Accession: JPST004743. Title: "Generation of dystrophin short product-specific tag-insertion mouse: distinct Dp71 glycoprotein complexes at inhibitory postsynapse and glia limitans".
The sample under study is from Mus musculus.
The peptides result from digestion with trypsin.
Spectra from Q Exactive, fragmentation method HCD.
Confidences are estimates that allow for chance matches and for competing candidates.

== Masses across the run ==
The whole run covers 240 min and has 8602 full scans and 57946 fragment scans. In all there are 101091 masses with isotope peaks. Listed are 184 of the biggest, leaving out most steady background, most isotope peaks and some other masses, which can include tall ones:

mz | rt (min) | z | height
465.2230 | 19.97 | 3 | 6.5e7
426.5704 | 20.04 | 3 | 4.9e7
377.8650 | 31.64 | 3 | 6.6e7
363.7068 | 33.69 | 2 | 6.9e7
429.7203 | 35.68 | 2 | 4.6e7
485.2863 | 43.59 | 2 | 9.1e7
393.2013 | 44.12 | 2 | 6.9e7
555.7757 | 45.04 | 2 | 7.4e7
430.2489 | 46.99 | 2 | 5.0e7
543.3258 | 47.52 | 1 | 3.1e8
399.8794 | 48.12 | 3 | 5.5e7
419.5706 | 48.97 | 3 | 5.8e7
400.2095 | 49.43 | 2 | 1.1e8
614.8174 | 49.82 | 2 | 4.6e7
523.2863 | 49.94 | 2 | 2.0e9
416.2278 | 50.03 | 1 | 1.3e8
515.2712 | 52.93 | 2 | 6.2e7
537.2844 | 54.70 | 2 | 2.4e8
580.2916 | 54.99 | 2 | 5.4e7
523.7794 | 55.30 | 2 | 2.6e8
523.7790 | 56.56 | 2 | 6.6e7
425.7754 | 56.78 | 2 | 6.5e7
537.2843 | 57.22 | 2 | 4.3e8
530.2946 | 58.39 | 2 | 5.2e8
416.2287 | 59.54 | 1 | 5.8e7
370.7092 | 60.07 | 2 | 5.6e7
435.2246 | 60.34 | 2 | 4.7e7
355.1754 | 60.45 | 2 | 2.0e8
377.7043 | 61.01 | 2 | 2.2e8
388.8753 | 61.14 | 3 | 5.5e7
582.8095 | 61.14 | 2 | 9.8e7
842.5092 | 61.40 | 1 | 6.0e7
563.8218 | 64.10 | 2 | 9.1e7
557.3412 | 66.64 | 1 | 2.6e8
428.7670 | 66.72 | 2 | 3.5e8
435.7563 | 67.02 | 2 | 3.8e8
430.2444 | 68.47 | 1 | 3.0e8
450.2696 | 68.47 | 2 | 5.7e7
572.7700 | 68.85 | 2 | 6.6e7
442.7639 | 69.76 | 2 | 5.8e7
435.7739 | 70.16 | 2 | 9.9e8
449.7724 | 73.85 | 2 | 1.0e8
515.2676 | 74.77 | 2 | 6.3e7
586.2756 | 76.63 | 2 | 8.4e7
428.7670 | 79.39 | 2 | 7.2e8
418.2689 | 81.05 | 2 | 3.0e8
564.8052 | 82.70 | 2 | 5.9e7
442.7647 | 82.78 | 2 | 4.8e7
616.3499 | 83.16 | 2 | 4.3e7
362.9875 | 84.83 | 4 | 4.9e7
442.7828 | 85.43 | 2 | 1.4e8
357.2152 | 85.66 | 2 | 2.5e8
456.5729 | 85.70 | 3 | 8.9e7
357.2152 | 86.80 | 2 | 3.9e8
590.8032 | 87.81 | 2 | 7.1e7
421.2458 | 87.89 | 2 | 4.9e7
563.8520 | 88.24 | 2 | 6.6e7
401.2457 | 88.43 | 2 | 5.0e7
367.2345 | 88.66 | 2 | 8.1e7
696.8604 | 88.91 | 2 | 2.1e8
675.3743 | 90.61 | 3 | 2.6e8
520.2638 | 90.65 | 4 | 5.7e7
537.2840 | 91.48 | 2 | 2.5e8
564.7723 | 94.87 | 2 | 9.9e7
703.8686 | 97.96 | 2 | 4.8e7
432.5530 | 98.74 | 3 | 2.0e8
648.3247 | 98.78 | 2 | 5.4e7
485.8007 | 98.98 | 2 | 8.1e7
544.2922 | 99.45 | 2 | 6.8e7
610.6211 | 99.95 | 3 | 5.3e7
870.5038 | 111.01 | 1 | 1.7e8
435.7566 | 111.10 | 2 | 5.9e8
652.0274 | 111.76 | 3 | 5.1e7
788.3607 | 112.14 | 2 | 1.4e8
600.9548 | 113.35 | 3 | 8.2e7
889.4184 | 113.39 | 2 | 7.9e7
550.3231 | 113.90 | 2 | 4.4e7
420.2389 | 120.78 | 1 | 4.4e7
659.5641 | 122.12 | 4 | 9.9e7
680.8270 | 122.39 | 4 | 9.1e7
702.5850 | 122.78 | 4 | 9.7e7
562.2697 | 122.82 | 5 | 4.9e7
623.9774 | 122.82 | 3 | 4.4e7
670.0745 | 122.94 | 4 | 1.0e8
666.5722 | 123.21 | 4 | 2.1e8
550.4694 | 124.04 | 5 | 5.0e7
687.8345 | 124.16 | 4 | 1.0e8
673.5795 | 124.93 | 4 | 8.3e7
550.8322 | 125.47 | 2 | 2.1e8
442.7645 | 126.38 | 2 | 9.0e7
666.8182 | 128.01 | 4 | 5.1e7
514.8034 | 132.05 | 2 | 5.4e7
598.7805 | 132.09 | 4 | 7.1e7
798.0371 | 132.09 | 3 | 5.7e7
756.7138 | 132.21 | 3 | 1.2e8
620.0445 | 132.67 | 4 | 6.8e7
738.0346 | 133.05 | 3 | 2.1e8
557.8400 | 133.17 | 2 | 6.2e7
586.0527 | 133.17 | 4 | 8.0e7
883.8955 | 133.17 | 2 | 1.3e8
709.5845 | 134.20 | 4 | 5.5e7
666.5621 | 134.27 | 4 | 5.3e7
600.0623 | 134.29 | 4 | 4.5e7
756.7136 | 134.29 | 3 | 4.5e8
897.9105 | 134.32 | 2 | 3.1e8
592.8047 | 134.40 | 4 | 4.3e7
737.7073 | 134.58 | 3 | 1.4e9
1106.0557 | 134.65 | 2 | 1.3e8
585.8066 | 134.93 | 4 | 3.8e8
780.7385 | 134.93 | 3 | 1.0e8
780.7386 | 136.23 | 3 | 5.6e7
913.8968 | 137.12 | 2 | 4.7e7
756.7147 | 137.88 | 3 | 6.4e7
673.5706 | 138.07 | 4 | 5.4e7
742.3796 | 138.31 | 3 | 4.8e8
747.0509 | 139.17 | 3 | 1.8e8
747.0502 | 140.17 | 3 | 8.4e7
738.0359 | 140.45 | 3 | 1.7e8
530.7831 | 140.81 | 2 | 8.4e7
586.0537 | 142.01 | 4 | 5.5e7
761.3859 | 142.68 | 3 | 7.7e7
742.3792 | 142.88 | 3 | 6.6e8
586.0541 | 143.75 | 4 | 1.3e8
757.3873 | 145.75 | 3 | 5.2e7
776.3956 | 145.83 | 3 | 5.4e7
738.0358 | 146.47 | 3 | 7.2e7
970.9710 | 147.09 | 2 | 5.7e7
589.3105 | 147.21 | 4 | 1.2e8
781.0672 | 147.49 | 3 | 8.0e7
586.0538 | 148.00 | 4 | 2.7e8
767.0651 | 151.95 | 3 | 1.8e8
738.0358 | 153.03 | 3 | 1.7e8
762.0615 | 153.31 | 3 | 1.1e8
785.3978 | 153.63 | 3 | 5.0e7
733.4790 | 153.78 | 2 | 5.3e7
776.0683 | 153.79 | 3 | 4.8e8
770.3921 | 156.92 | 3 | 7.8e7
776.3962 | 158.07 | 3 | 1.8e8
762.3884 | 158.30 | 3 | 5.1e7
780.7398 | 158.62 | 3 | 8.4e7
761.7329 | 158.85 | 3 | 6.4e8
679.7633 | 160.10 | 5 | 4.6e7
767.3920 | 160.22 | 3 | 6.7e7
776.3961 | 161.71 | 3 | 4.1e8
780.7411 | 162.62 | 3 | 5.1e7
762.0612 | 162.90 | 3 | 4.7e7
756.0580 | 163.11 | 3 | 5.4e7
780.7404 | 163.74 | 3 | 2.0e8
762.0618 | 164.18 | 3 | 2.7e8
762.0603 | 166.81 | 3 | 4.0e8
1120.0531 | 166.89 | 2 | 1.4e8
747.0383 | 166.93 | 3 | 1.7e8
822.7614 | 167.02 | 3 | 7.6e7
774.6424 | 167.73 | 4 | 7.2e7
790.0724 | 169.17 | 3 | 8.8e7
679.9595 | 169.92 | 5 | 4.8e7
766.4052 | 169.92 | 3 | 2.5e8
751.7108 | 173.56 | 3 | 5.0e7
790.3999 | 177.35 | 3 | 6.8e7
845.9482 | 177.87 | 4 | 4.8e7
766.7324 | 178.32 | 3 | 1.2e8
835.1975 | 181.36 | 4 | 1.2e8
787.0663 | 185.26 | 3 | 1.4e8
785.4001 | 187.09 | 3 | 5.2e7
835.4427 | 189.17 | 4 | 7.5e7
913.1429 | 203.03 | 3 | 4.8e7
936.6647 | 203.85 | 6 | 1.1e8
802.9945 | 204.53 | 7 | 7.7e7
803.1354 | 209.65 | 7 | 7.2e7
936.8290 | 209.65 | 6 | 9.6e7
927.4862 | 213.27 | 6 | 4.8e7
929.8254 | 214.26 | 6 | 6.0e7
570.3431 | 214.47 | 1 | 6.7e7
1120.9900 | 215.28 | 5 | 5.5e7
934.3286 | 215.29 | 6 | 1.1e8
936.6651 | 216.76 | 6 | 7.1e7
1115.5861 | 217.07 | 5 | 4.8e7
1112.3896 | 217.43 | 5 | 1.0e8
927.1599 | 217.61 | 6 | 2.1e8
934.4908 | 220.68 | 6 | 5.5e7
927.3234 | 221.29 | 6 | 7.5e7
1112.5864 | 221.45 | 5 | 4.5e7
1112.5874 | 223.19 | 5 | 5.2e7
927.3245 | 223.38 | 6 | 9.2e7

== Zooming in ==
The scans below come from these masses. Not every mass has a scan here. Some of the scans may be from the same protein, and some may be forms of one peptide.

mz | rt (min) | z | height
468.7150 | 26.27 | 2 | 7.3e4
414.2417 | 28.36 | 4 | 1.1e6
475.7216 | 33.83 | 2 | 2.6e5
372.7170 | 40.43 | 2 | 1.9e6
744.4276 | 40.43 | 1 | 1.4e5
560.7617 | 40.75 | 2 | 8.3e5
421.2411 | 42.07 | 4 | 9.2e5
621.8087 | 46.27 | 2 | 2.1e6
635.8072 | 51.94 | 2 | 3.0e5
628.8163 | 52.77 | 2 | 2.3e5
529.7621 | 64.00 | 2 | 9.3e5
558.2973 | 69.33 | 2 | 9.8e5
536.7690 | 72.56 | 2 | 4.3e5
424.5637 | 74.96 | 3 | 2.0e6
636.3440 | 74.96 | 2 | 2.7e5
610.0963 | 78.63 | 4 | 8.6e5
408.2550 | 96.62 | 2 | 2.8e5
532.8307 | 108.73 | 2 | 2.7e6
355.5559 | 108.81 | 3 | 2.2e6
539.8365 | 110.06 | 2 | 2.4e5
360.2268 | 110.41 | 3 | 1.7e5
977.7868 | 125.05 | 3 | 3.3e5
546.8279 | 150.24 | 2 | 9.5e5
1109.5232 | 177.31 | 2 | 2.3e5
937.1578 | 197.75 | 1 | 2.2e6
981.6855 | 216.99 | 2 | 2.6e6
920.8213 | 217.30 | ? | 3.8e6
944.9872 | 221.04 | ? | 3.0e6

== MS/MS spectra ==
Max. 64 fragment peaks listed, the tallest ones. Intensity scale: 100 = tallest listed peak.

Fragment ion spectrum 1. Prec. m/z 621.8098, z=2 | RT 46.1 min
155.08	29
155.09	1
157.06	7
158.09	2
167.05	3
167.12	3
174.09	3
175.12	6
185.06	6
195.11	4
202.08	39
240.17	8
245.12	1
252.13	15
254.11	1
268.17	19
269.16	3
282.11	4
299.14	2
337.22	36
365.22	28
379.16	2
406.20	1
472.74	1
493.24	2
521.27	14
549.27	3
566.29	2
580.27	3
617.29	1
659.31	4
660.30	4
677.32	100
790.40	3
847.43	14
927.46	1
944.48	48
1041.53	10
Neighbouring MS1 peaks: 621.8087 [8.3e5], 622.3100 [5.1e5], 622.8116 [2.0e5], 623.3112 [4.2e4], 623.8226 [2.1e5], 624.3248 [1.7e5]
Peptide: SNPPGIPSSGSSR - 99%
From: Zinc finger C2HC domain-containing protein 1A (Zc2hc1a, Q8BJH1)
Assigned peaks:
155.08	29	int. PG
155.09	1	?
157.06	7	?
158.09	2	y1-NH3
167.05	3	?
167.12	3	int. PP-CO
174.09	3	a2
175.12	6	y1
185.06	6	b2-NH3
195.11	4	int. PP
202.08	39	b2
240.17	8	?
245.12	1	y2-NH3
252.13	15	int. PPG
254.11	1	?
268.17	19	int. PGI
269.16	3	?
282.11	4	b3-NH3
299.14	2	b3
337.22	36	?
365.22	28	int. PPGI
379.16	2	b4-NH3
406.20	1	y4
472.74	1	y10++
493.24	2	y5
521.27	14	y11++
549.27	3	b6-NH3
566.29	2	b6
580.27	3	y6
617.29	1	?
659.31	4	y7-H2O
660.30	4	y7-NH3
677.32	100	y7
790.40	3	y8
847.43	14	y9
927.46	1	y10-NH3
944.48	48	y10
1041.53	10	y11

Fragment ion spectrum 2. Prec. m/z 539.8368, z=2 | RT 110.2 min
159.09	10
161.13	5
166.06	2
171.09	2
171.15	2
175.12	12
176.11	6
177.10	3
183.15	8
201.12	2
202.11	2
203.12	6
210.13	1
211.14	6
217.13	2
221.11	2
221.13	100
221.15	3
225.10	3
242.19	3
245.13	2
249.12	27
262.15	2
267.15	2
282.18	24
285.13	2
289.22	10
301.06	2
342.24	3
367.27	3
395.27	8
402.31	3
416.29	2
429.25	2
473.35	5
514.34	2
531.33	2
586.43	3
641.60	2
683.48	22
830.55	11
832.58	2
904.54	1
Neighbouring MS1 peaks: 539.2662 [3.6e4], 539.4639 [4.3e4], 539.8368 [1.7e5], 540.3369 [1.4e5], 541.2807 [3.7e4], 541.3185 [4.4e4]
Peptide: TFFPLALKK(me) - 50%; else TFFPLALK(me)K - 40%
The peaks do not settle the modification site.
From: Zinc finger C2HC domain-containing protein 1A (Zc2hc1a, Q8BJH1)
Assigned peaks (first sequence):
159.09	10	?
161.13	5	y1
166.06	2	?
171.09	2	?
171.15	2	?
175.12	12	?
176.11	6	?
177.10	3	?
183.15	8	int. PL-CO
201.12	2	?
202.11	2	?
203.12	6	?
210.13	1	?
211.14	6	int. PL
217.13	2	int. FP-CO
221.11	2	?
221.13	100	a2
221.15	3	?
225.10	3	?
242.19	3	int. LK
245.13	2	int. FP
249.12	27	b2
262.15	2	?
267.15	2	?
282.18	24	int. PLA
285.13	2	?
289.22	10	y2
301.06	2	?
342.24	3	y6++
367.27	3	?
395.27	8	int. PLAL
402.31	3	y3
416.29	2	?
429.25	2	int. FPLA
473.35	5	y4
514.34	2	?
531.33	2	p-NH3++
586.43	3	y5
641.60	2	?
683.48	22	y6
830.55	11	y7
832.58	2	?
904.54	1	?

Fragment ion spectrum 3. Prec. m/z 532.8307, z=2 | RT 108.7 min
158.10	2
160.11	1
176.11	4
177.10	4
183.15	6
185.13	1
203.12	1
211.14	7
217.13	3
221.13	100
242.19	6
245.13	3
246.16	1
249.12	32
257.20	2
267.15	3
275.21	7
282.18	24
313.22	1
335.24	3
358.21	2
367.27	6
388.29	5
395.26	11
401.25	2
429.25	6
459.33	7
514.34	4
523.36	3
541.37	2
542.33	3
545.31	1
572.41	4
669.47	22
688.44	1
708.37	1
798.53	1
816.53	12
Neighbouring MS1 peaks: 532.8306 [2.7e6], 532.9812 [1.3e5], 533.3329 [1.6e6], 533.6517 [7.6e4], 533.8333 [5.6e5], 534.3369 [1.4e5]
Peptide: TFFPLALKK - 99%
From: Zinc finger C2HC domain-containing protein 1A (Zc2hc1a, Q8BJH1)
Assigned peaks:
158.10	2	?
160.11	1	?
176.11	4	?
177.10	4	?
183.15	6	int. PL-CO
185.13	1	int. LA
203.12	1	?
211.14	7	int. PL
217.13	3	int. FP-CO
221.13	100	a2
242.19	6	int. LK
245.13	3	int. FP
246.16	1	?
249.12	32	b2
257.20	2	y2-H2O
267.15	3	?
275.21	7	y2
282.18	24	int. PLA
313.22	1	int. ALK
335.24	3	y6++
358.21	2	int. FPL
367.27	6	?
388.29	5	y3
395.26	11	int. PLAL
401.25	2	?
429.25	6	int. FPLA
459.33	7	y4
514.34	4	?
523.36	3	int. PLALK
541.37	2	?
542.33	3	?
545.31	1	?
572.41	4	y5
669.47	22	y6
688.44	1	?
708.37	1	?
798.53	1	?
816.53	12	y7

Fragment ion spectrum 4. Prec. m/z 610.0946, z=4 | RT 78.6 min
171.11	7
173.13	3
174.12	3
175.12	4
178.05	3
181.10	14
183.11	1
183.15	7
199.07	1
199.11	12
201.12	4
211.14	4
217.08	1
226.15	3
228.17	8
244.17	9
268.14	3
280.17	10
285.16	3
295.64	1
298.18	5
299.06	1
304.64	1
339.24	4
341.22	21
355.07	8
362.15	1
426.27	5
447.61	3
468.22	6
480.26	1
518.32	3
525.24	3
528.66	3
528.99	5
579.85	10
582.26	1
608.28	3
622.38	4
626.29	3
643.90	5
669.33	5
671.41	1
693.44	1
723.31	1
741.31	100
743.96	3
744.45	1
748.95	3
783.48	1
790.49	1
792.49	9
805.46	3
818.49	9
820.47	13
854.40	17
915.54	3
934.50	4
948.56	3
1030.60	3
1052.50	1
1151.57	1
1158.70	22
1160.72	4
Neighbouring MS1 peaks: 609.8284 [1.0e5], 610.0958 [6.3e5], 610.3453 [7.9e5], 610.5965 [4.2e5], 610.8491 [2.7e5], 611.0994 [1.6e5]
Peptide: (pyro)-QRAEGTDIPTVKPLKPRPEPPK - 99%
From: Zinc finger C2HC domain-containing protein 1A (Zc2hc1a, Q8BJH1)
Assigned peaks:
171.11	7	y3++
173.13	3	int. TV-CO
174.12	3	?
175.12	4	?
178.05	3	?
181.10	14	int. PT-H2O
183.11	1	int. TV-H2O
183.15	7	int. IP-CO
199.07	1	int. TD-H2O
199.11	12	int. PT
201.12	4	int. TV
211.14	4	int. IP
217.08	1	int. TD
226.15	3	y2-H2O
228.17	8	int. VK
244.17	9	y2
268.14	3	b2
280.17	10	int. PTV-H2O
285.16	3	?
295.64	1	?
298.18	5	int. PTV
299.06	1	?
304.64	1	b6-H2O++
339.24	4	int. KPL
341.22	21	y3
355.07	8	?
362.15	1	b7-H2O++
426.27	5	int. PTVK
447.61	3	?
468.22	6	b4
480.26	1	int. PRPE
518.32	3	?
525.24	3	b5
528.66	3	y14+++
528.99	5	y14+++ isotope
579.85	10	y10++
582.26	1	?
608.28	3	b6-H2O
622.38	4	?
626.29	3	b6
643.90	5	y11++
669.33	5	?
671.41	1	?
693.44	1	y12++
723.31	1	b7-H2O
741.31	100	b7
743.96	3	y13++
744.45	1	?
748.95	3	?
783.48	1	y14-H2O++
790.49	1	?
792.49	9	y14++
805.46	3	?
818.49	9	?
820.47	13	y7
854.40	17	b8
915.54	3	?
934.50	4	?
948.56	3	y8
1030.60	3	?
1052.50	1	b10
1151.57	1	b11
1158.70	22	y10
1160.72	4	?

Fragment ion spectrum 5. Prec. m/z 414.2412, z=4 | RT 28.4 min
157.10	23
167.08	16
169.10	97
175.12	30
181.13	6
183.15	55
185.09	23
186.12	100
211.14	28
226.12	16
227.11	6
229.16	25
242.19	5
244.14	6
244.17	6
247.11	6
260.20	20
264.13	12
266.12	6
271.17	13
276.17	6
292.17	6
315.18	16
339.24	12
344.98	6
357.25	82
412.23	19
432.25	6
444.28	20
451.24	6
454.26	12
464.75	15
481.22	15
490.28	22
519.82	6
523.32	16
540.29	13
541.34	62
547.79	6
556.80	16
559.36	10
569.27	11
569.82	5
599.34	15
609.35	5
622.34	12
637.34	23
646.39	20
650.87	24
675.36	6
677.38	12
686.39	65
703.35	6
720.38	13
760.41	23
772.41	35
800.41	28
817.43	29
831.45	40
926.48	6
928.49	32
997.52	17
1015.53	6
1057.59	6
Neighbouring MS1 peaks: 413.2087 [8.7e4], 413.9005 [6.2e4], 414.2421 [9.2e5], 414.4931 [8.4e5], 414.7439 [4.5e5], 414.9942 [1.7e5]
Peptide: GKPASRPQYKPSPLK - 99%
From: Zinc finger C2HC domain-containing protein 1A (Zc2hc1a, Q8BJH1)
Assigned peaks:
157.10	23	int. PS-CO
167.08	16	int. PS-H2O
169.10	97	b2-NH3
175.12	30	?
181.13	6	?
183.15	55	int. PL-CO
185.09	23	int. PS
186.12	100	b2
211.14	28	int. PL
226.12	16	int. PQ
227.11	6	?
229.16	25	?
242.19	5	y2-H2O
244.14	6	int. SR
244.17	6	?
247.11	6	?
260.20	20	y2
264.13	12	?
266.12	6	?
271.17	13	y5++
276.17	6	?
292.17	6	int. YK
315.18	16	int. ASR
339.24	12	y3-H2O
344.98	6	?
357.25	82	y3
412.23	19	int. PASR
432.25	6	?
444.28	20	y4
451.24	6	?
454.26	12	?
464.75	15	?
481.22	15	?
490.28	22	y13+++
519.82	6	?
523.32	16	y5-H2O
540.29	13	?
541.34	62	y5
547.79	6	?
556.80	16	?
559.36	10	?
569.27	11	?
569.82	5	?
599.34	15	?
609.35	5	?
622.34	12	?
637.34	23	int. PASRPQ
646.39	20	?
650.87	24	y11++
675.36	6	?
677.38	12	?
686.39	65	y12++
703.35	6	?
720.38	13	?
760.41	23	?
772.41	35	?
800.41	28	?
817.43	29	?
831.45	40	?
926.48	6	?
928.49	32	?
997.52	17	?
1015.53	6	?
1057.59	6	?

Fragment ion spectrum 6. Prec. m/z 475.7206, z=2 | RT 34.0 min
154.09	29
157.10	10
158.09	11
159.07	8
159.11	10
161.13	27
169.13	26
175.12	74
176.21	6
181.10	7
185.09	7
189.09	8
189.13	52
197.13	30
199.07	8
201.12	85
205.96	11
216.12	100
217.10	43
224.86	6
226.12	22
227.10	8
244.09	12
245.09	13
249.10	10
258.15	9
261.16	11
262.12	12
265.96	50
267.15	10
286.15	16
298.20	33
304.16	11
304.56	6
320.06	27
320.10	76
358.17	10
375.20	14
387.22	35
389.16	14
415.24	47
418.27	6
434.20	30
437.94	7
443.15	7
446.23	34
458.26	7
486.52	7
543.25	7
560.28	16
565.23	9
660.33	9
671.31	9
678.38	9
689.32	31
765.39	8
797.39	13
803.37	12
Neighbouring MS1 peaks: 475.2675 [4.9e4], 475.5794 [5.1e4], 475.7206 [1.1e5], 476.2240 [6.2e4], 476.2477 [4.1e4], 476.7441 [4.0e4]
Peptide: unassigned

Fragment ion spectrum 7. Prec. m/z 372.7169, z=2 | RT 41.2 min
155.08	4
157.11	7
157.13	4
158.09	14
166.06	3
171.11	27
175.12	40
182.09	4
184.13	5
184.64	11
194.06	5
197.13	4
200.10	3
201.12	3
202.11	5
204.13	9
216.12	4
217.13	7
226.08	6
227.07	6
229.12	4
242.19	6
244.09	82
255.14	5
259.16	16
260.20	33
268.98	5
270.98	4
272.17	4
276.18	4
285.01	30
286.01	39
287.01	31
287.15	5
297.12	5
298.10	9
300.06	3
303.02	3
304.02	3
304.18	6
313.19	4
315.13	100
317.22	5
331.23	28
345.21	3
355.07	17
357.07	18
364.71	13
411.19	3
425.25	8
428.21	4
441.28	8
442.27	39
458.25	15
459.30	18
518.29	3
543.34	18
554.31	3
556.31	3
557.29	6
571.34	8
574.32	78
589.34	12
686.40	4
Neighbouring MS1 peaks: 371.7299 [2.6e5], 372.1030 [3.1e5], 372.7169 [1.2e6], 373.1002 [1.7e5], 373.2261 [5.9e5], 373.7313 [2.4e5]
Peptide: GLDQALK - 90%
From: Zinc finger C2HC domain-containing protein 1A (Zc2hc1a, Q8BJH1)
Assigned peaks:
155.08	4	?
157.11	7	?
157.13	4	?
158.09	14	?
166.06	3	?
171.11	27	b2
175.12	40	?
182.09	4	?
184.13	5	?
184.64	11	?
194.06	5	?
197.13	4	?
200.10	3	?
201.12	3	?
202.11	5	?
204.13	9	?
216.12	4	?
217.13	7	?
226.08	6	?
227.07	6	?
229.12	4	?
242.19	6	y2-H2O
244.09	82	?
255.14	5	?
259.16	16	?
260.20	33	y2
268.98	5	?
270.98	4	?
272.17	4	?
276.18	4	?
285.01	30	?
286.01	39	?
287.01	31	?
287.15	5	?
297.12	5	?
298.10	9	?
300.06	3	?
303.02	3	?
304.02	3	?
304.18	6	?
313.19	4	int. QAL
315.13	100	int. DQA
317.22	5	?
331.23	28	y3
345.21	3	?
355.07	17	?
357.07	18	?
364.71	13	?
411.19	3	?
425.25	8	?
428.21	4	int. LDQA
441.28	8	y4-H2O
442.27	39	?
458.25	15	?
459.30	18	y4
518.29	3	?
543.34	18	?
554.31	3	?
556.31	3	y5-H2O
557.29	6	y5-NH3
571.34	8	?
574.32	78	y5
589.34	12	?
686.40	4	?

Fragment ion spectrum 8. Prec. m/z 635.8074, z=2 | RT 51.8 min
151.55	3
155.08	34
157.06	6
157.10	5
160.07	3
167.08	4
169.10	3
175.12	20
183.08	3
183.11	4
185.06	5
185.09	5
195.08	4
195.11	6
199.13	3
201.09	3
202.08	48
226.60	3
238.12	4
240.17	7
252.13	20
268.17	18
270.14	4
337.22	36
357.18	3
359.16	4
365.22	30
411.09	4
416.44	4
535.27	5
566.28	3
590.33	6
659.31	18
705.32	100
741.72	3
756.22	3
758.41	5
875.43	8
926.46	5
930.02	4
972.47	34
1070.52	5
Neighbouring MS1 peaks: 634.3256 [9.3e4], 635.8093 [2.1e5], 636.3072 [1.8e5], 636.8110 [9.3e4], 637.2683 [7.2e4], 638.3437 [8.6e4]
Peptide: SNPPGIPSSGS(fo)SR - 10%; else SNPPGIPSSGSS(fo)R - 10%; else SNPPGIPS(fo)SGSSR - 10%; else SNPPGIPSS(fo)GSSR - 10%
The peaks do not settle the modification site.
From: Zinc finger C2HC domain-containing protein 1A (Zc2hc1a, Q8BJH1), if the peptide is right
Assigned peaks (first sequence):
151.55	3	?
155.08	34	int. PG
157.06	6	?
157.10	5	int. PS-CO
160.07	3	?
167.08	4	int. PS-H2O
169.10	3	?
175.12	20	y1
183.08	3	?
183.11	4	?
185.06	5	b2-NH3
185.09	5	int. PS
195.08	4	?
195.11	6	int. PP
199.13	3	?
201.09	3	?
202.08	48	b2
226.60	3	?
238.12	4	?
240.17	7	?
252.13	20	int. PPG
268.17	18	int. PGI
270.14	4	?
337.22	36	?
357.18	3	?
359.16	4	y3-H2O
365.22	30	int. PPGI
411.09	4	?
416.44	4	?
535.27	5	y11++
566.28	3	?
590.33	6	?
659.31	18	?
705.32	100	y7
741.72	3	?
756.22	3	?
758.41	5	?
875.43	8	y9
926.46	5	?
930.02	4	?
972.47	34	y10
1070.52	5	?

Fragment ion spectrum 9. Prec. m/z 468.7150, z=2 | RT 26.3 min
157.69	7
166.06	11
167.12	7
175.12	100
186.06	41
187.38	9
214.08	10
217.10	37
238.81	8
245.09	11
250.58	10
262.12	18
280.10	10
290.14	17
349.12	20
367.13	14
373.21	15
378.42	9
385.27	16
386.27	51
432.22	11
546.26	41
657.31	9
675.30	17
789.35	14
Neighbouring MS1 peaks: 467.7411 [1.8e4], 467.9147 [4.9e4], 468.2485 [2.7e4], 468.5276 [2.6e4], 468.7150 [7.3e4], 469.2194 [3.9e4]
Peptide: FNENAADR - 99%
From: Zinc finger C2HC domain-containing protein 1A (Zc2hc1a, Q8BJH1)
Assigned peaks:
157.69	7	?
166.06	11	?
167.12	7	?
175.12	100	y1
186.06	41	?
187.38	9	?
214.08	10	?
217.10	37	?
238.81	8	?
245.09	11	b2-NH3
250.58	10	?
262.12	18	b2
280.10	10	?
290.14	17	y2
349.12	20	?
367.13	14	?
373.21	15	?
378.42	9	?
385.27	16	?
386.27	51	?
432.22	11	y4
546.26	41	y5
657.31	9	y6-H2O
675.30	17	y6
789.35	14	y7

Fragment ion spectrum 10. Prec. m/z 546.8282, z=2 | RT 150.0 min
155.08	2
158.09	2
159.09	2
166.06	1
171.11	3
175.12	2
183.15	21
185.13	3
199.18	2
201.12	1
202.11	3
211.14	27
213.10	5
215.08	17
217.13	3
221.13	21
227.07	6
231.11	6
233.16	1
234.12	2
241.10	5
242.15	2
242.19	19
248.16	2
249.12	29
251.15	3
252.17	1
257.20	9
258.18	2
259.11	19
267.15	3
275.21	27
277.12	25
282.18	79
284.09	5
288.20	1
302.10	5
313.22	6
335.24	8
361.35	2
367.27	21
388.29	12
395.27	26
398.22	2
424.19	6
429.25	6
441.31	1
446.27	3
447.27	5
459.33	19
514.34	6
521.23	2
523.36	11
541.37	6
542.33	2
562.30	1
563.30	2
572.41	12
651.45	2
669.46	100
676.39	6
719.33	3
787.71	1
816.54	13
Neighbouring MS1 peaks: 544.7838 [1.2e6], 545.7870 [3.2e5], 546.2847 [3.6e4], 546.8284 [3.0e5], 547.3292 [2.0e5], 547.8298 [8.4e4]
Relative to scan 3, the neutral mass is about 28.00 Da heavier. Shared peaks include scan 3's y2, y3, y4, y5, y6, y6++ and y7. Moved by the same mass: that scan's b2 to 277.12.
Peptide: (fo)-TFFPLALKK - 90%
From: Zinc finger C2HC domain-containing protein 1A (Zc2hc1a, Q8BJH1)
Assigned peaks:
155.08	2	?
158.09	2	?
159.09	2	?
166.06	1	?
171.11	3	?
175.12	2	?
183.15	21	int. PL-CO
185.13	3	int. LA
199.18	2	?
201.12	1	?
202.11	3	?
211.14	27	int. PL
213.10	5	?
215.08	17	?
217.13	3	?
221.13	21	?
227.07	6	?
231.11	6	?
233.16	1	?
234.12	2	?
241.10	5	?
242.15	2	?
242.19	19	int. LK
248.16	2	?
249.12	29	a2
251.15	3	?
252.17	1	?
257.20	9	y2-H2O
258.18	2	y2-NH3
259.11	19	b2-H2O
267.15	3	?
275.21	27	y2
277.12	25	b2
282.18	79	int. PLA
284.09	5	?
288.20	1	?
302.10	5	?
313.22	6	int. ALK
335.24	8	y6++
361.35	2	?
367.27	21	?
388.29	12	y3
395.27	26	int. PLAL
398.22	2	?
424.19	6	b3
429.25	6	int. FPLA
441.31	1	?
446.27	3	?
447.27	5	?
459.33	19	y4
514.34	6	?
521.23	2	b4
523.36	11	int. PLALK
541.37	6	?
542.33	2	?
562.30	1	?
563.30	2	?
572.41	12	y5
651.45	2	?
669.46	100	y6
676.39	6	?
719.33	3	?
787.71	1	?
816.54	13	y7

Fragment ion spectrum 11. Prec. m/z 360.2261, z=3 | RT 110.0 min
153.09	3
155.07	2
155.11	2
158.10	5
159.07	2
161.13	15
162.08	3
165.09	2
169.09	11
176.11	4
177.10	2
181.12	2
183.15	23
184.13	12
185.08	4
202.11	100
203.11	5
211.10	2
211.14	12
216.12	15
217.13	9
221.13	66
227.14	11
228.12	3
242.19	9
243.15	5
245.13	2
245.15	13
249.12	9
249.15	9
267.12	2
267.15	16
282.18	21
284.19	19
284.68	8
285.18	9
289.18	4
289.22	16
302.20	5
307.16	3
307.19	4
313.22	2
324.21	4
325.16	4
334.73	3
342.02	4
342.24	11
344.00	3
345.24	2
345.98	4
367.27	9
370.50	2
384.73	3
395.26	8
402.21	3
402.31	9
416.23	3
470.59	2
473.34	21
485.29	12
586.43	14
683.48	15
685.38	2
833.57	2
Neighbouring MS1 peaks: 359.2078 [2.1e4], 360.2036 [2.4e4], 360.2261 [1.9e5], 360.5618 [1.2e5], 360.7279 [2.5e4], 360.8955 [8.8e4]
Against scan 3, this peptide measures about 14.01 Da heavier. Shared peaks include that scan's b2. Moved by the same mass: that scan's y2 to 289.22, y3 to 402.31, y4 to 473.34, y5 to 586.43, y6 to 683.48.
Peptide: TFFPLALKK(me) - 50%; else TFFPLALK(me)K - 35%
The peaks do not settle the modification site.
From: Zinc finger C2HC domain-containing protein 1A (Zc2hc1a, Q8BJH1)
Assigned peaks (first sequence):
153.09	3	?
155.07	2	?
155.11	2	?
158.10	5	?
159.07	2	?
161.13	15	y1
162.08	3	?
165.09	2	?
169.09	11	?
176.11	4	?
177.10	2	?
181.12	2	?
183.15	23	?
184.13	12	?
185.08	4	?
202.11	100	?
203.11	5	?
211.10	2	?
211.14	12	?
216.12	15	?
217.13	9	?
221.13	66	a2
227.14	11	?
228.12	3	?
242.19	9	?
243.15	5	?
245.13	2	?
245.15	13	?
249.12	9	b2
249.15	9	?
267.12	2	?
267.15	16	?
282.18	21	int. PLA
284.19	19	?
284.68	8	?
285.18	9	?
289.18	4	?
289.22	16	y2
302.20	5	?
307.16	3	?
307.19	4	?
313.22	2	int. ALK
324.21	4	?
325.16	4	?
334.73	3	?
342.02	4	?
342.24	11	y6++
344.00	3	?
345.24	2	?
345.98	4	?
367.27	9	?
370.50	2	?
384.73	3	?
395.26	8	int. PLAL
402.21	3	?
402.31	9	y3
416.23	3	?
470.59	2	?
473.34	21	y4
485.29	12	?
586.43	14	y5
683.48	15	y6
685.38	2	?
833.57	2	?

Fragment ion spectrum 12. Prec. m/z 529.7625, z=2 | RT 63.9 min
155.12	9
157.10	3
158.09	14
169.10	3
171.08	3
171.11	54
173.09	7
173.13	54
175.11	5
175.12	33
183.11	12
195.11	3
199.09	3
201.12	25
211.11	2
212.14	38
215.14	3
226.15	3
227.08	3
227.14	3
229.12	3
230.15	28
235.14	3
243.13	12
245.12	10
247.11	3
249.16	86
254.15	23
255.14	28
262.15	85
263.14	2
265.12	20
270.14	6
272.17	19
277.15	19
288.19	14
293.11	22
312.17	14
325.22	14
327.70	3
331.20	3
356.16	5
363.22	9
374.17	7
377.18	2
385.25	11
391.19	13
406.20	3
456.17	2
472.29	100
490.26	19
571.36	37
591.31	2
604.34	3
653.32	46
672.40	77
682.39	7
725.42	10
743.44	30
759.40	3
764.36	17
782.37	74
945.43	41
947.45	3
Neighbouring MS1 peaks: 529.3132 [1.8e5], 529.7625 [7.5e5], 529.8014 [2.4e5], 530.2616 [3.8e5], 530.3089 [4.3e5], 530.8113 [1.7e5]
Peptide: IYEYVESR - 99%
From: U4/U6 small nuclear ribonucleoprotein Prp31 (Prpf31, Q8CCF0)
Assigned peaks:
155.12	9	?
157.10	3	?
158.09	14	y1-NH3
169.10	3	?
171.08	3	?
171.11	54	?
173.09	7	?
173.13	54	?
175.11	5	?
175.12	33	y1
183.11	12	?
195.11	3	?
199.09	3	?
201.12	25	?
211.11	2	?
212.14	38	?
215.14	3	?
226.15	3	?
227.08	3	?
227.14	3	?
229.12	3	?
230.15	28	?
235.14	3	?
243.13	12	?
245.12	10	y2-NH3
247.11	3	?
249.16	86	a2
254.15	23	?
255.14	28	?
262.15	85	y2
263.14	2	?
265.12	20	?
270.14	6	?
272.17	19	?
277.15	19	b2
288.19	14	?
293.11	22	?
312.17	14	?
325.22	14	?
327.70	3	?
331.20	3	?
356.16	5	?
363.22	9	?
374.17	7	y3-NH3
377.18	2	?
385.25	11	?
391.19	13	y3
406.20	3	b3
456.17	2	int. YEY
472.29	100	?
490.26	19	y4
571.36	37	?
591.31	2	?
604.34	3	?
653.32	46	y5
672.40	77	?
682.39	7	?
725.42	10	?
743.44	30	?
759.40	3	?
764.36	17	y6-H2O
782.37	74	y6
945.43	41	y7
947.45	3	?

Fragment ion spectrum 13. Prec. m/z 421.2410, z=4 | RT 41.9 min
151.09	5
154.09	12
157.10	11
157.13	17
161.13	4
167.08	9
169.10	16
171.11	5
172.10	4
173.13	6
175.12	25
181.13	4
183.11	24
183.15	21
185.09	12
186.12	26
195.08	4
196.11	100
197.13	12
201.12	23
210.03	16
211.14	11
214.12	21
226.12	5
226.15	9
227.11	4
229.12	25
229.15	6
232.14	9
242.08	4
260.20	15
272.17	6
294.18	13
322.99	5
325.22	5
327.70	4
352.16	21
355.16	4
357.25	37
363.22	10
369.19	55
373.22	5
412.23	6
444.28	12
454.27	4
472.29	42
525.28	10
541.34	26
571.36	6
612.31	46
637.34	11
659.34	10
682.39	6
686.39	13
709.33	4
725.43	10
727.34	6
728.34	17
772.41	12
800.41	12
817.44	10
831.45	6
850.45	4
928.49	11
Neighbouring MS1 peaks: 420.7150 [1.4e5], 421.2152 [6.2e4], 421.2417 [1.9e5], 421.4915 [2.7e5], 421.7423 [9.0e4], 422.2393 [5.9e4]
Peptide: (fo)-GKPASRPQYKPSPLK - 45%; else GK(fo)PASRPQYKPSPLK - 15%; else GKPAS(fo)RPQYKPSPLK - 10%
The peaks do not settle the modification site.
From: Zinc finger C2HC domain-containing protein 1A (Zc2hc1a, Q8BJH1), if the peptide is right
Assigned peaks (first sequence):
151.09	5	?
154.09	12	?
157.10	11	?
157.13	17	?
161.13	4	?
167.08	9	?
169.10	16	?
171.11	5	?
172.10	4	?
173.13	6	?
175.12	25	?
181.13	4	?
183.11	24	?
183.15	21	?
185.09	12	?
186.12	26	a2
195.08	4	?
196.11	100	b2-H2O
197.13	12	?
201.12	23	?
210.03	16	?
211.14	11	?
214.12	21	b2
226.12	5	b5-H2O++
226.15	9	?
227.11	4	?
229.12	25	?
229.15	6	?
232.14	9	?
242.08	4	?
260.20	15	y2
272.17	6	?
294.18	13	?
322.99	5	?
325.22	5	?
327.70	4	?
352.16	21	?
355.16	4	?
357.25	37	y3
363.22	10	?
369.19	55	?
373.22	5	?
412.23	6	int. PASR
444.28	12	y4
454.27	4	?
472.29	42	?
525.28	10	?
541.34	26	y5
571.36	6	?
612.31	46	?
637.34	11	int. PASRPQ
659.34	10	?
682.39	6	?
686.39	13	y12++
709.33	4	?
725.43	10	?
727.34	6	?
728.34	17	?
772.41	12	?
800.41	12	?
817.44	10	?
831.45	6	?
850.45	4	b8
928.49	11	?

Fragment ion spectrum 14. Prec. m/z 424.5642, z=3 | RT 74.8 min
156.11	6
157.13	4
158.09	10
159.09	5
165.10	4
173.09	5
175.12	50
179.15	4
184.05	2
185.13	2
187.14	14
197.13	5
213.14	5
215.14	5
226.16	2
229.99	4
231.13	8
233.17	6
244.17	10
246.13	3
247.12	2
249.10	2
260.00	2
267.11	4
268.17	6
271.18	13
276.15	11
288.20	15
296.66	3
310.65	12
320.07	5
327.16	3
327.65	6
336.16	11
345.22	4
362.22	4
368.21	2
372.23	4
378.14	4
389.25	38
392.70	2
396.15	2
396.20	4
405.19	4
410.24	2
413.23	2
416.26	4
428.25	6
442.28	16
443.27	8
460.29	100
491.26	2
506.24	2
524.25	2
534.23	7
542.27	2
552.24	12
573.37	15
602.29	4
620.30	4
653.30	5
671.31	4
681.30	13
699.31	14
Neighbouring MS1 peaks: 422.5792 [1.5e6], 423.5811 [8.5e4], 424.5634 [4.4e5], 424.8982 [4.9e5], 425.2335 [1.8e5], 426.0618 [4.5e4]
Peptide: (fo)-KHEEFIATIR - 85%
From: Zinc finger C2HC domain-containing protein 1A (Zc2hc1a, Q8BJH1)
Assigned peaks:
156.11	6	?
157.13	4	int. IA-CO
158.09	10	y1-NH3
159.09	5	?
165.10	4	?
173.09	5	int. AT
175.12	50	y1
179.15	4	?
184.05	2	?
185.13	2	int. IA
187.14	14	int. TI-CO
197.13	5	int. TI-H2O
213.14	5	?
215.14	5	int. TI
226.16	2	?
229.99	4	?
231.13	8	?
233.17	6	?
244.17	10	?
246.13	3	?
247.12	2	?
249.10	2	int. HE-H2O
260.00	2	?
267.11	4	int. HE
268.17	6	?
271.18	13	y2-NH3
276.15	11	b2-H2O
288.20	15	y2
296.66	3	?
310.65	12	?
320.07	5	?
327.16	3	?
327.65	6	?
336.16	11	?
345.22	4	?
362.22	4	?
368.21	2	?
372.23	4	y3-NH3
378.14	4	int. HEE-H2O
389.25	38	y3
392.70	2	?
396.15	2	int. HEE
396.20	4	?
405.19	4	b3-H2O
410.24	2	?
413.23	2	?
416.26	4	?
428.25	6	?
442.28	16	y4-H2O
443.27	8	?
460.29	100	y4
491.26	2	?
506.24	2	?
524.25	2	?
534.23	7	b4-H2O
542.27	2	?
552.24	12	b4
573.37	15	y5
602.29	4	?
620.30	4	?
653.30	5	?
671.31	4	a5
681.30	13	b5-H2O
699.31	14	b5

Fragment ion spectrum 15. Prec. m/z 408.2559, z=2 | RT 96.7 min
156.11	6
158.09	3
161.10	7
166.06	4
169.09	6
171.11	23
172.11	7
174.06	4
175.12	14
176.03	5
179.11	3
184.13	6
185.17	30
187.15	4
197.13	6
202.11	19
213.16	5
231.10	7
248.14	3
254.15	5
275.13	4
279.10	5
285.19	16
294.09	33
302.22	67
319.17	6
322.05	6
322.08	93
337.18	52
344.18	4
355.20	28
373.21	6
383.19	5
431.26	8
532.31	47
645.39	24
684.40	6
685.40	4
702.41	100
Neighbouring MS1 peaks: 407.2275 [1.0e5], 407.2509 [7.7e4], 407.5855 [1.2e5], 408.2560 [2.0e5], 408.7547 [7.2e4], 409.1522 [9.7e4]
Peptide: LGLTEIR(me) - 35%; else LGLTE(me)IR - 20%
The peaks do not settle the modification site.
From: U4/U6 small nuclear ribonucleoprotein Prp31 (Prpf31, Q8CCF0), if the peptide is right
Assigned peaks (first sequence):
156.11	6	?
158.09	3	?
161.10	7	?
166.06	4	?
169.09	6	?
171.11	23	b2
172.11	7	y1-NH3
174.06	4	?
175.12	14	?
176.03	5	?
179.11	3	?
184.13	6	?
185.17	30	?
187.15	4	?
197.13	6	?
202.11	19	?
213.16	5	?
231.10	7	int. TE
248.14	3	?
254.15	5	?
275.13	4	?
279.10	5	?
285.19	16	y2-NH3
294.09	33	?
302.22	67	y2
319.17	6	?
322.05	6	?
322.08	93	?
337.18	52	?
344.18	4	int. LTE
355.20	28	?
373.21	6	?
383.19	5	?
431.26	8	y3
532.31	47	y4
645.39	24	y5
684.40	6	y6-H2O
685.40	4	?
702.41	100	y6

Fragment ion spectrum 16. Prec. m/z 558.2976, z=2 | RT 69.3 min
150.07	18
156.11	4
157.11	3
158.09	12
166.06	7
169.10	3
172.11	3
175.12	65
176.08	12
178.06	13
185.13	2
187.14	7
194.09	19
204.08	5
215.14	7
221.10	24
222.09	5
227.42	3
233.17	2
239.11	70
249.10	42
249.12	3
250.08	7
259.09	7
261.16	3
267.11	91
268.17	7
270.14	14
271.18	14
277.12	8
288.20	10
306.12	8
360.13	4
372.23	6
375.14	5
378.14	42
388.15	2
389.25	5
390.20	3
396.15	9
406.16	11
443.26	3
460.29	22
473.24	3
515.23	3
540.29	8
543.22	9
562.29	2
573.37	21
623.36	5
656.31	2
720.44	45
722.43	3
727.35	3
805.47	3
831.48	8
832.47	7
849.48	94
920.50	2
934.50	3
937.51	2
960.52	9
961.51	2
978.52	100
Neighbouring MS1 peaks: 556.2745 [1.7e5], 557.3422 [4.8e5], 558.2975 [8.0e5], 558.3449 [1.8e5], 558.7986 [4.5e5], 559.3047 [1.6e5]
Compared with scan 14, this peptide measures about 156.09 Da lighter. The peaks in common include scan 14's y1, y2, y3, y4 and y5. Moved by the same mass: scan 14's b4 to 396.15 (b3 here), b5 to 543.22 (b4 here).
Peptide: HEEFIATIR - 99%
From: Zinc finger C2HC domain-containing protein 1A (Zc2hc1a, Q8BJH1)
Assigned peaks:
150.07	18	?
156.11	4	?
157.11	3	y1-H2O
158.09	12	y1-NH3
166.06	7	?
169.10	3	?
172.11	3	?
175.12	65	y1
176.08	12	?
178.06	13	?
185.13	2	int. IA
187.14	7	int. TI-CO
194.09	19	?
204.08	5	?
215.14	7	int. TI
221.10	24	?
222.09	5	?
227.42	3	?
233.17	2	int. FI-CO
239.11	70	a2
249.10	42	b2-H2O
249.12	3	int. EF-CO
250.08	7	?
259.09	7	int. EE
261.16	3	int. FI
267.11	91	b2
268.17	7	?
270.14	14	?
271.18	14	y2-NH3
277.12	8	int. EF
288.20	10	y2
306.12	8	?
360.13	4	?
372.23	6	y3-NH3
375.14	5	?
378.14	42	b3-H2O
388.15	2	int. EEF-H2O
389.25	5	y3
390.20	3	int. EFI
396.15	9	b3
406.16	11	int. EEF
443.26	3	y4-NH3
460.29	22	y4
473.24	3	?
515.23	3	a4
540.29	8	?
543.22	9	b4
562.29	2	?
573.37	21	y5
623.36	5	?
656.31	2	b5
720.44	45	y6
722.43	3	?
727.35	3	b6
805.47	3	?
831.48	8	y7-H2O
832.47	7	y7-NH3
849.48	94	y7
920.50	2	?
934.50	3	?
937.51	2	?
960.52	9	y8-H2O
961.51	2	y8-NH3
978.52	100	y8

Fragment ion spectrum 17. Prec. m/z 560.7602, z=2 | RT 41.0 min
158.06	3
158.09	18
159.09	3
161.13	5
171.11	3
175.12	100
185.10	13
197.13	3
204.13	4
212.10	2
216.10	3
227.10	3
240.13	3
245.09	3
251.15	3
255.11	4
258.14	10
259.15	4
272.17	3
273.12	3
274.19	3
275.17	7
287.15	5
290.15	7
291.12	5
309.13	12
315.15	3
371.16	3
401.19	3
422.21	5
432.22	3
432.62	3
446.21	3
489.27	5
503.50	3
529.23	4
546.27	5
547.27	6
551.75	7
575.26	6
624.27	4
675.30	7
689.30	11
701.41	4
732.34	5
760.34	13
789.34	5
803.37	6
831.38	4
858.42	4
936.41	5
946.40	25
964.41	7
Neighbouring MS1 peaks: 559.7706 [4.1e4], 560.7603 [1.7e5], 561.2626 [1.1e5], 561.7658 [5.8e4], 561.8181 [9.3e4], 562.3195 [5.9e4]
Against scan 9, the neutral mass is about 184.09 Da heavier. Shared peaks include that scan's y1, y2, y4, y5, y6 and y7. Shifted by that mass: that scan's b2 to 446.21 (b3 here).
Peptide: (fo)-RFNENAADR - 85%
From: Zinc finger C2HC domain-containing protein 1A (Zc2hc1a, Q8BJH1)
Assigned peaks:
158.06	3	?
158.09	18	y1-NH3
159.09	3	?
161.13	5	?
171.11	3	?
175.12	100	y1
185.10	13	b1
197.13	3	?
204.13	4	?
212.10	2	?
216.10	3	?
227.10	3	?
240.13	3	?
245.09	3	?
251.15	3	?
255.11	4	?
258.14	10	?
259.15	4	?
272.17	3	?
273.12	3	y2-NH3
274.19	3	?
275.17	7	?
287.15	5	?
290.15	7	y2
291.12	5	?
309.13	12	?
315.15	3	b2-NH3
371.16	3	?
401.19	3	?
422.21	5	?
432.22	3	y4
432.62	3	?
446.21	3	b3
489.27	5	?
503.50	3	?
529.23	4	y5-NH3
546.27	5	y5
547.27	6	a4
551.75	7	p-H2O++
575.26	6	b4
624.27	4	?
675.30	7	y6
689.30	11	b5
701.41	4	?
732.34	5	?
760.34	13	b6
789.34	5	y7
803.37	6	a7
831.38	4	b7
858.42	4	?
936.41	5	y8
946.40	25	b8
964.41	7	?

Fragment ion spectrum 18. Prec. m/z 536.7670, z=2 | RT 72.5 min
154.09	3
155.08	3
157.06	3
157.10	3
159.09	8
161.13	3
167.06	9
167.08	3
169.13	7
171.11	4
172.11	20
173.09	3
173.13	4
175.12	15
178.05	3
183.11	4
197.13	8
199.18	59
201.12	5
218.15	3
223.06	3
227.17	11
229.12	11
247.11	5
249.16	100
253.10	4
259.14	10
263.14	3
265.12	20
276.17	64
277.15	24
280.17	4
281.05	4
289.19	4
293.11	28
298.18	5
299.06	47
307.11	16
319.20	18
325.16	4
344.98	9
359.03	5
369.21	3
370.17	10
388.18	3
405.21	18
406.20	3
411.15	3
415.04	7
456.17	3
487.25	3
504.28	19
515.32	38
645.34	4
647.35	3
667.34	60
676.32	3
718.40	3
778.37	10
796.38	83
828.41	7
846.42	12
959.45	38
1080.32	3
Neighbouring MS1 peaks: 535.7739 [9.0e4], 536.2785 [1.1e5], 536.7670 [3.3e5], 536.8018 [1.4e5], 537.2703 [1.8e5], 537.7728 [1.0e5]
Compared with scan 12, this peptide measures about 14.01 Da heavier. The peaks in common include scan 12's b2 and b3. Shifted by that mass: scan 12's y2 to 276.17, y3 to 405.21, y4 to 504.28, y5 to 667.34, y6 to 796.38.
Peptide: IYEYVESR(me) - 60%; else IYEYVE(me)SR - 20%
The peaks do not settle the modification site.
From: U4/U6 small nuclear ribonucleoprotein Prp31 (Prpf31, Q8CCF0), if the peptide is right
Assigned peaks (first sequence):
154.09	3	?
155.08	3	?
157.06	3	?
157.10	3	?
159.09	8	?
161.13	3	?
167.06	9	?
167.08	3	?
169.13	7	?
171.11	4	?
172.11	20	y1-NH3
173.09	3	?
173.13	4	?
175.12	15	?
178.05	3	?
183.11	4	?
197.13	8	?
199.18	59	?
201.12	5	int. VE-CO
218.15	3	?
223.06	3	?
227.17	11	?
229.12	11	int. VE
247.11	5	?
249.16	100	a2
253.10	4	?
259.14	10	?
263.14	3	int. YV
265.12	20	int. YE-CO
276.17	64	y2
277.15	24	b2
280.17	4	?
281.05	4	?
289.19	4	?
293.11	28	int. YE
298.18	5	?
299.06	47	?
307.11	16	?
319.20	18	?
325.16	4	?
344.98	9	?
359.03	5	?
369.21	3	?
370.17	10	?
388.18	3	b3-H2O
405.21	18	y3
406.20	3	b3
411.15	3	?
415.04	7	?
456.17	3	?
487.25	3	y4-NH3
504.28	19	y4
515.32	38	?
645.34	4	?
647.35	3	?
667.34	60	y5
676.32	3	?
718.40	3	?
778.37	10	y6-H2O
796.38	83	y6
828.41	7	?
846.42	12	?
959.45	38	y7
1080.32	3	?

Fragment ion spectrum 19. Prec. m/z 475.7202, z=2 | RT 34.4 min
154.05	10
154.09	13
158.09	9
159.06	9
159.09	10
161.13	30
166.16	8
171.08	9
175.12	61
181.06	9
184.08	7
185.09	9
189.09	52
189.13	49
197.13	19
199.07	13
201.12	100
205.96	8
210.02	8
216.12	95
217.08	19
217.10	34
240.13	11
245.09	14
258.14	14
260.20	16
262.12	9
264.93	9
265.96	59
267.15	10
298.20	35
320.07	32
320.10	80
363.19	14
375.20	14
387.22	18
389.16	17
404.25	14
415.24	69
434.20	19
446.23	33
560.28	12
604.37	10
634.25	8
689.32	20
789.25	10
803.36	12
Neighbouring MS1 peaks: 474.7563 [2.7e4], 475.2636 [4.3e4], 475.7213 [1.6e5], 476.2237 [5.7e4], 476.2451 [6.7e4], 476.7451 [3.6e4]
Peptide: unidentified

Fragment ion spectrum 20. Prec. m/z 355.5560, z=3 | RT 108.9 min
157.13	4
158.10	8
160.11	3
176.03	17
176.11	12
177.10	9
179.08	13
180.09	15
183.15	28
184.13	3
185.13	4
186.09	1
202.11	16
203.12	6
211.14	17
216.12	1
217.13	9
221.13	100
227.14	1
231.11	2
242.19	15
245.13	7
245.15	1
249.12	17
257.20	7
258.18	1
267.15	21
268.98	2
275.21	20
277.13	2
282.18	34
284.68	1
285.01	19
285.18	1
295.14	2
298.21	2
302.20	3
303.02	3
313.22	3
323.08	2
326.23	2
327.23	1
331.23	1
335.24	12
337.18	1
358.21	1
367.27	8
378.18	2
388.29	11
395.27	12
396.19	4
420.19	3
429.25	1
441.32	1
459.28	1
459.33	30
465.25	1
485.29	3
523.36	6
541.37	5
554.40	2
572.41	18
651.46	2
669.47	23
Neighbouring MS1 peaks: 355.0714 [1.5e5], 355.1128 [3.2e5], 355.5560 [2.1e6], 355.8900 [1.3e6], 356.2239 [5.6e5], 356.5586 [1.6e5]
Same neutral mass as scan 3, in a different charge state and at about the same time. The peaks in common include that scan's b2, y2, y3, y4, y5, y6 and y6++.
Peptide: TFFPLALKK - 99%
From: Zinc finger C2HC domain-containing protein 1A (Zc2hc1a, Q8BJH1)
Assigned peaks:
157.13	4	int. LA-CO
158.10	8	?
160.11	3	?
176.03	17	?
176.11	12	?
177.10	9	?
179.08	13	?
180.09	15	?
183.15	28	int. PL-CO
184.13	3	?
185.13	4	int. LA
186.09	1	?
202.11	16	?
203.12	6	?
211.14	17	int. PL
216.12	1	?
217.13	9	int. FP-CO
221.13	100	a2
227.14	1	?
231.11	2	b2-H2O
242.19	15	int. LK
245.13	7	int. FP
245.15	1	?
249.12	17	b2
257.20	7	y2-H2O
258.18	1	y2-NH3
267.15	21	int. FF-CO
268.98	2	?
275.21	20	y2
277.13	2	?
282.18	34	int. PLA
284.68	1	?
285.01	19	?
285.18	1	?
295.14	2	int. FF
298.21	2	int. LAL
302.20	3	?
303.02	3	?
313.22	3	int. ALK
323.08	2	?
326.23	2	?
327.23	1	?
331.23	1	?
335.24	12	y6++
337.18	1	?
358.21	1	int. FPL
367.27	8	?
378.18	2	b3-H2O
388.29	11	y3
395.27	12	int. PLAL
396.19	4	b3
420.19	3	?
429.25	1	int. FPLA
441.32	1	y4-H2O
459.28	1	?
459.33	30	y4
465.25	1	?
485.29	3	?
523.36	6	int. PLALK
541.37	5	?
554.40	2	?
572.41	18	y5
651.46	2	?
669.47	23	y6

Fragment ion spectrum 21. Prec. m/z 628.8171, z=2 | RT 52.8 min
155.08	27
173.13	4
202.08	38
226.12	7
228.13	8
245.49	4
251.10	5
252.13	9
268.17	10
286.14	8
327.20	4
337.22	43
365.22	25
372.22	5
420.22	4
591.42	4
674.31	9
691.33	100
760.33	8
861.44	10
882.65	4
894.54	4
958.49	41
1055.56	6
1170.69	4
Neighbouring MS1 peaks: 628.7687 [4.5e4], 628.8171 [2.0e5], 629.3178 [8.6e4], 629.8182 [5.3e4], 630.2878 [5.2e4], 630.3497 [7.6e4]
Peptide: SNPPGIPSSGSSR(me) - 35%
From: Zinc finger C2HC domain-containing protein 1A (Zc2hc1a, Q8BJH1), if the peptide is right
Assigned peaks:
155.08	27	int. PG
173.13	4	?
202.08	38	b2
226.12	7	?
228.13	8	?
245.49	4	?
251.10	5	?
252.13	9	int. PPG
268.17	10	int. PGI
286.14	8	?
327.20	4	?
337.22	43	?
365.22	25	int. PPGI
372.22	5	?
420.22	4	y4
591.42	4	?
674.31	9	y7-NH3
691.33	100	y7
760.33	8	?
861.44	10	y9
882.65	4	?
894.54	4	?
958.49	41	y10
1055.56	6	?
1170.69	4	?

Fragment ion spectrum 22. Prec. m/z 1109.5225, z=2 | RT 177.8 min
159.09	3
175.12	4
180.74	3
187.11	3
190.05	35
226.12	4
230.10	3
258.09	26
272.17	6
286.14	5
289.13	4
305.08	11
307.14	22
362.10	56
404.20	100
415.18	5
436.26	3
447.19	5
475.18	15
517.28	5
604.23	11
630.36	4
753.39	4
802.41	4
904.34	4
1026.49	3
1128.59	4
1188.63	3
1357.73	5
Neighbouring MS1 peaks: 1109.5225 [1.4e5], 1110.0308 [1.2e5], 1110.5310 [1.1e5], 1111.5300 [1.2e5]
Peptide: (ac)-M(ox)DGLEENGSVVQVGDLLPC(cam)K - 99%
From: Zinc finger C2HC domain-containing protein 1A (Zc2hc1a, Q8BJH1)
Assigned peaks:
159.09	3	?
175.12	4	?
180.74	3	?
187.11	3	int. SV
190.05	35	b1
226.12	4	?
230.10	3	int. PC(cam)-CO
258.09	26	int. PC(cam)
272.17	6	?
286.14	5	int. DGL
289.13	4	y2-H2O
305.08	11	b2
307.14	22	y2
362.10	56	b3
404.20	100	y3
415.18	5	int. DGLE
436.26	3	?
447.19	5	a4
475.18	15	b4
517.28	5	y4
604.23	11	b5
630.36	4	y5
753.39	4	?
802.41	4	y7
904.34	4	b8
1026.49	3	?
1128.59	4	y10
1188.63	3	?
1357.73	5	?

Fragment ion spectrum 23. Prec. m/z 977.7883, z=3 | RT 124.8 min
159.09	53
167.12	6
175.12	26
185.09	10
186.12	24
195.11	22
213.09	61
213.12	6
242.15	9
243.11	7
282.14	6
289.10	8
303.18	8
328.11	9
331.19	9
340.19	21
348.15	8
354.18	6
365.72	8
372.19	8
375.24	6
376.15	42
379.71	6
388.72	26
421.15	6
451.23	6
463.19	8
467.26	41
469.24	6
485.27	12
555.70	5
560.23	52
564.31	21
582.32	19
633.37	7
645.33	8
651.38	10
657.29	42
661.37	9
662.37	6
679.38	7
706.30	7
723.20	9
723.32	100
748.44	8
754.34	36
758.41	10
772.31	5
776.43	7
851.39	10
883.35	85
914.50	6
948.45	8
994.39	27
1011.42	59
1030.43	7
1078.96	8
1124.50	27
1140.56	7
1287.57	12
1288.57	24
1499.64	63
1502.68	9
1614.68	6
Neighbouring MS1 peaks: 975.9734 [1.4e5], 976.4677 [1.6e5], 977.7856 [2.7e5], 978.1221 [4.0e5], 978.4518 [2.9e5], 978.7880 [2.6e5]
Peptide: EGGKLPPPPPPSYDPDYIQC(cam)PYC(cam)QR - 99%
From: Zinc finger C2HC domain-containing protein 1A (Zc2hc1a, Q8BJH1)
Assigned peaks:
159.09	53	?
167.12	6	int. PP-CO
175.12	26	y1
185.09	10	int. PS
186.12	24	int. GK
195.11	22	int. PP
213.09	61	int. DP
213.12	6	?
242.15	9	int. IQ
243.11	7	?
282.14	6	int. PPS
289.10	8	int. QC(cam)
303.18	8	y2
328.11	9	int. DPD
331.19	9	b7-H2O++
340.19	21	b7++
348.15	8	int. PSY
354.18	6	b4-H2O
365.72	8	?
372.19	8	b4
375.24	6	?
376.15	42	int. YDP
379.71	6	b8-H2O++
388.72	26	b8++
421.15	6	int. C(cam)PY
451.23	6	?
463.19	8	?
467.26	41	b5-H2O
469.24	6	?
485.27	12	b5
555.70	5	?
560.23	52	int. PPSYD
564.31	21	b6-H2O
582.32	19	b6
633.37	7	?
645.33	8	?
651.38	10	a7
657.29	42	int. PPPSYD
661.37	9	b7-H2O
662.37	6	?
679.38	7	b7
706.30	7	y5-NH3
723.20	9	?
723.32	100	y5
748.44	8	a8
754.34	36	?
758.41	10	b8-H2O
772.31	5	?
776.43	7	b8
851.39	10	?
883.35	85	y6
914.50	6	?
948.45	8	?
994.39	27	y7-NH3
1011.42	59	y7
1030.43	7	?
1078.96	8	?
1124.50	27	y8
1140.56	7	?
1287.57	12	y9
1288.57	24	?
1499.64	63	y11
1502.68	9	?
1614.68	6	y12

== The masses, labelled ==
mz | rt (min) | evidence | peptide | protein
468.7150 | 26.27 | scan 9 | FNENAADR | Zc2hc1a
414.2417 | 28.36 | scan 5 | GKPASRPQYKPSPLK | Zc2hc1a
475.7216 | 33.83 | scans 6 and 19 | unknown | -
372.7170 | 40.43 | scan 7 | GLDQALK | Zc2hc1a
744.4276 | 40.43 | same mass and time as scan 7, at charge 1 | GLDQALK | Zc2hc1a
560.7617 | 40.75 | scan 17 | (fo)-RFNENAADR | Zc2hc1a
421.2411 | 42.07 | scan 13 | (fo)-GKPASRPQYKPSPLK (only a guess) | Zc2hc1a, if the peptide is right
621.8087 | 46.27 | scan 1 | SNPPGIPSSGSSR | Zc2hc1a
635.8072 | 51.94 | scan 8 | SNPPGIPSSGS(fo)SR (only a guess) | Zc2hc1a, if the peptide is right
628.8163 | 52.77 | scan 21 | SNPPGIPSSGSSR(me) (only a guess) | Zc2hc1a, if the peptide is right
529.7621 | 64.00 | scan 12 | IYEYVESR | Prpf31
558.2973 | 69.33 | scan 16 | HEEFIATIR | Zc2hc1a
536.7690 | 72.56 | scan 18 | IYEYVESR(me) (uncertain) | Prpf31, if the peptide is right
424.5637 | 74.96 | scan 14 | (fo)-KHEEFIATIR | Zc2hc1a
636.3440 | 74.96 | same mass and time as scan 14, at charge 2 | (fo)-KHEEFIATIR | Zc2hc1a
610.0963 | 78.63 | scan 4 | (pyro)-QRAEGTDIPTVKPLKPRPEPPK | Zc2hc1a
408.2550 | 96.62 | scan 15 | LGLTEIR(me) (only a guess) | Prpf31, if the peptide is right
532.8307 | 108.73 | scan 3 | TFFPLALKK | Zc2hc1a
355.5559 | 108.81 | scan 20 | TFFPLALKK | Zc2hc1a
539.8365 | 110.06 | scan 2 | TFFPLALKK(me) (site uncertain) | Zc2hc1a
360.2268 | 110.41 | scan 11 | TFFPLALKK(me) (site uncertain) | Zc2hc1a
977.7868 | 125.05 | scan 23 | EGGKLPPPPPPSYDPDYIQC(cam)PYC(cam)QR | Zc2hc1a
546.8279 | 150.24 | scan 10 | (fo)-TFFPLALKK | Zc2hc1a
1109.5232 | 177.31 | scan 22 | (ac)-M(ox)DGLEENGSVVQVGDLLPC(cam)K | Zc2hc1a
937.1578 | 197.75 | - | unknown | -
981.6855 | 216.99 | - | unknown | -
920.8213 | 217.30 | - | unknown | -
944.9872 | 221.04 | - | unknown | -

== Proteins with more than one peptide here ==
- Scans 1, 2, 3, 4, 5, 7, 9, 10, 11, 14, 16, 17, 20, 22 and 23: 11 peptides of Zinc finger C2HC domain-containing protein 1A (Zc2hc1a, Q8BJH1). These scans cover residues 1-20, 25-33, 54-75, 83-92, 96-136, 160-174 and 176-188 of its 324 residues. Scans 8, 13 and 21 may belong here too.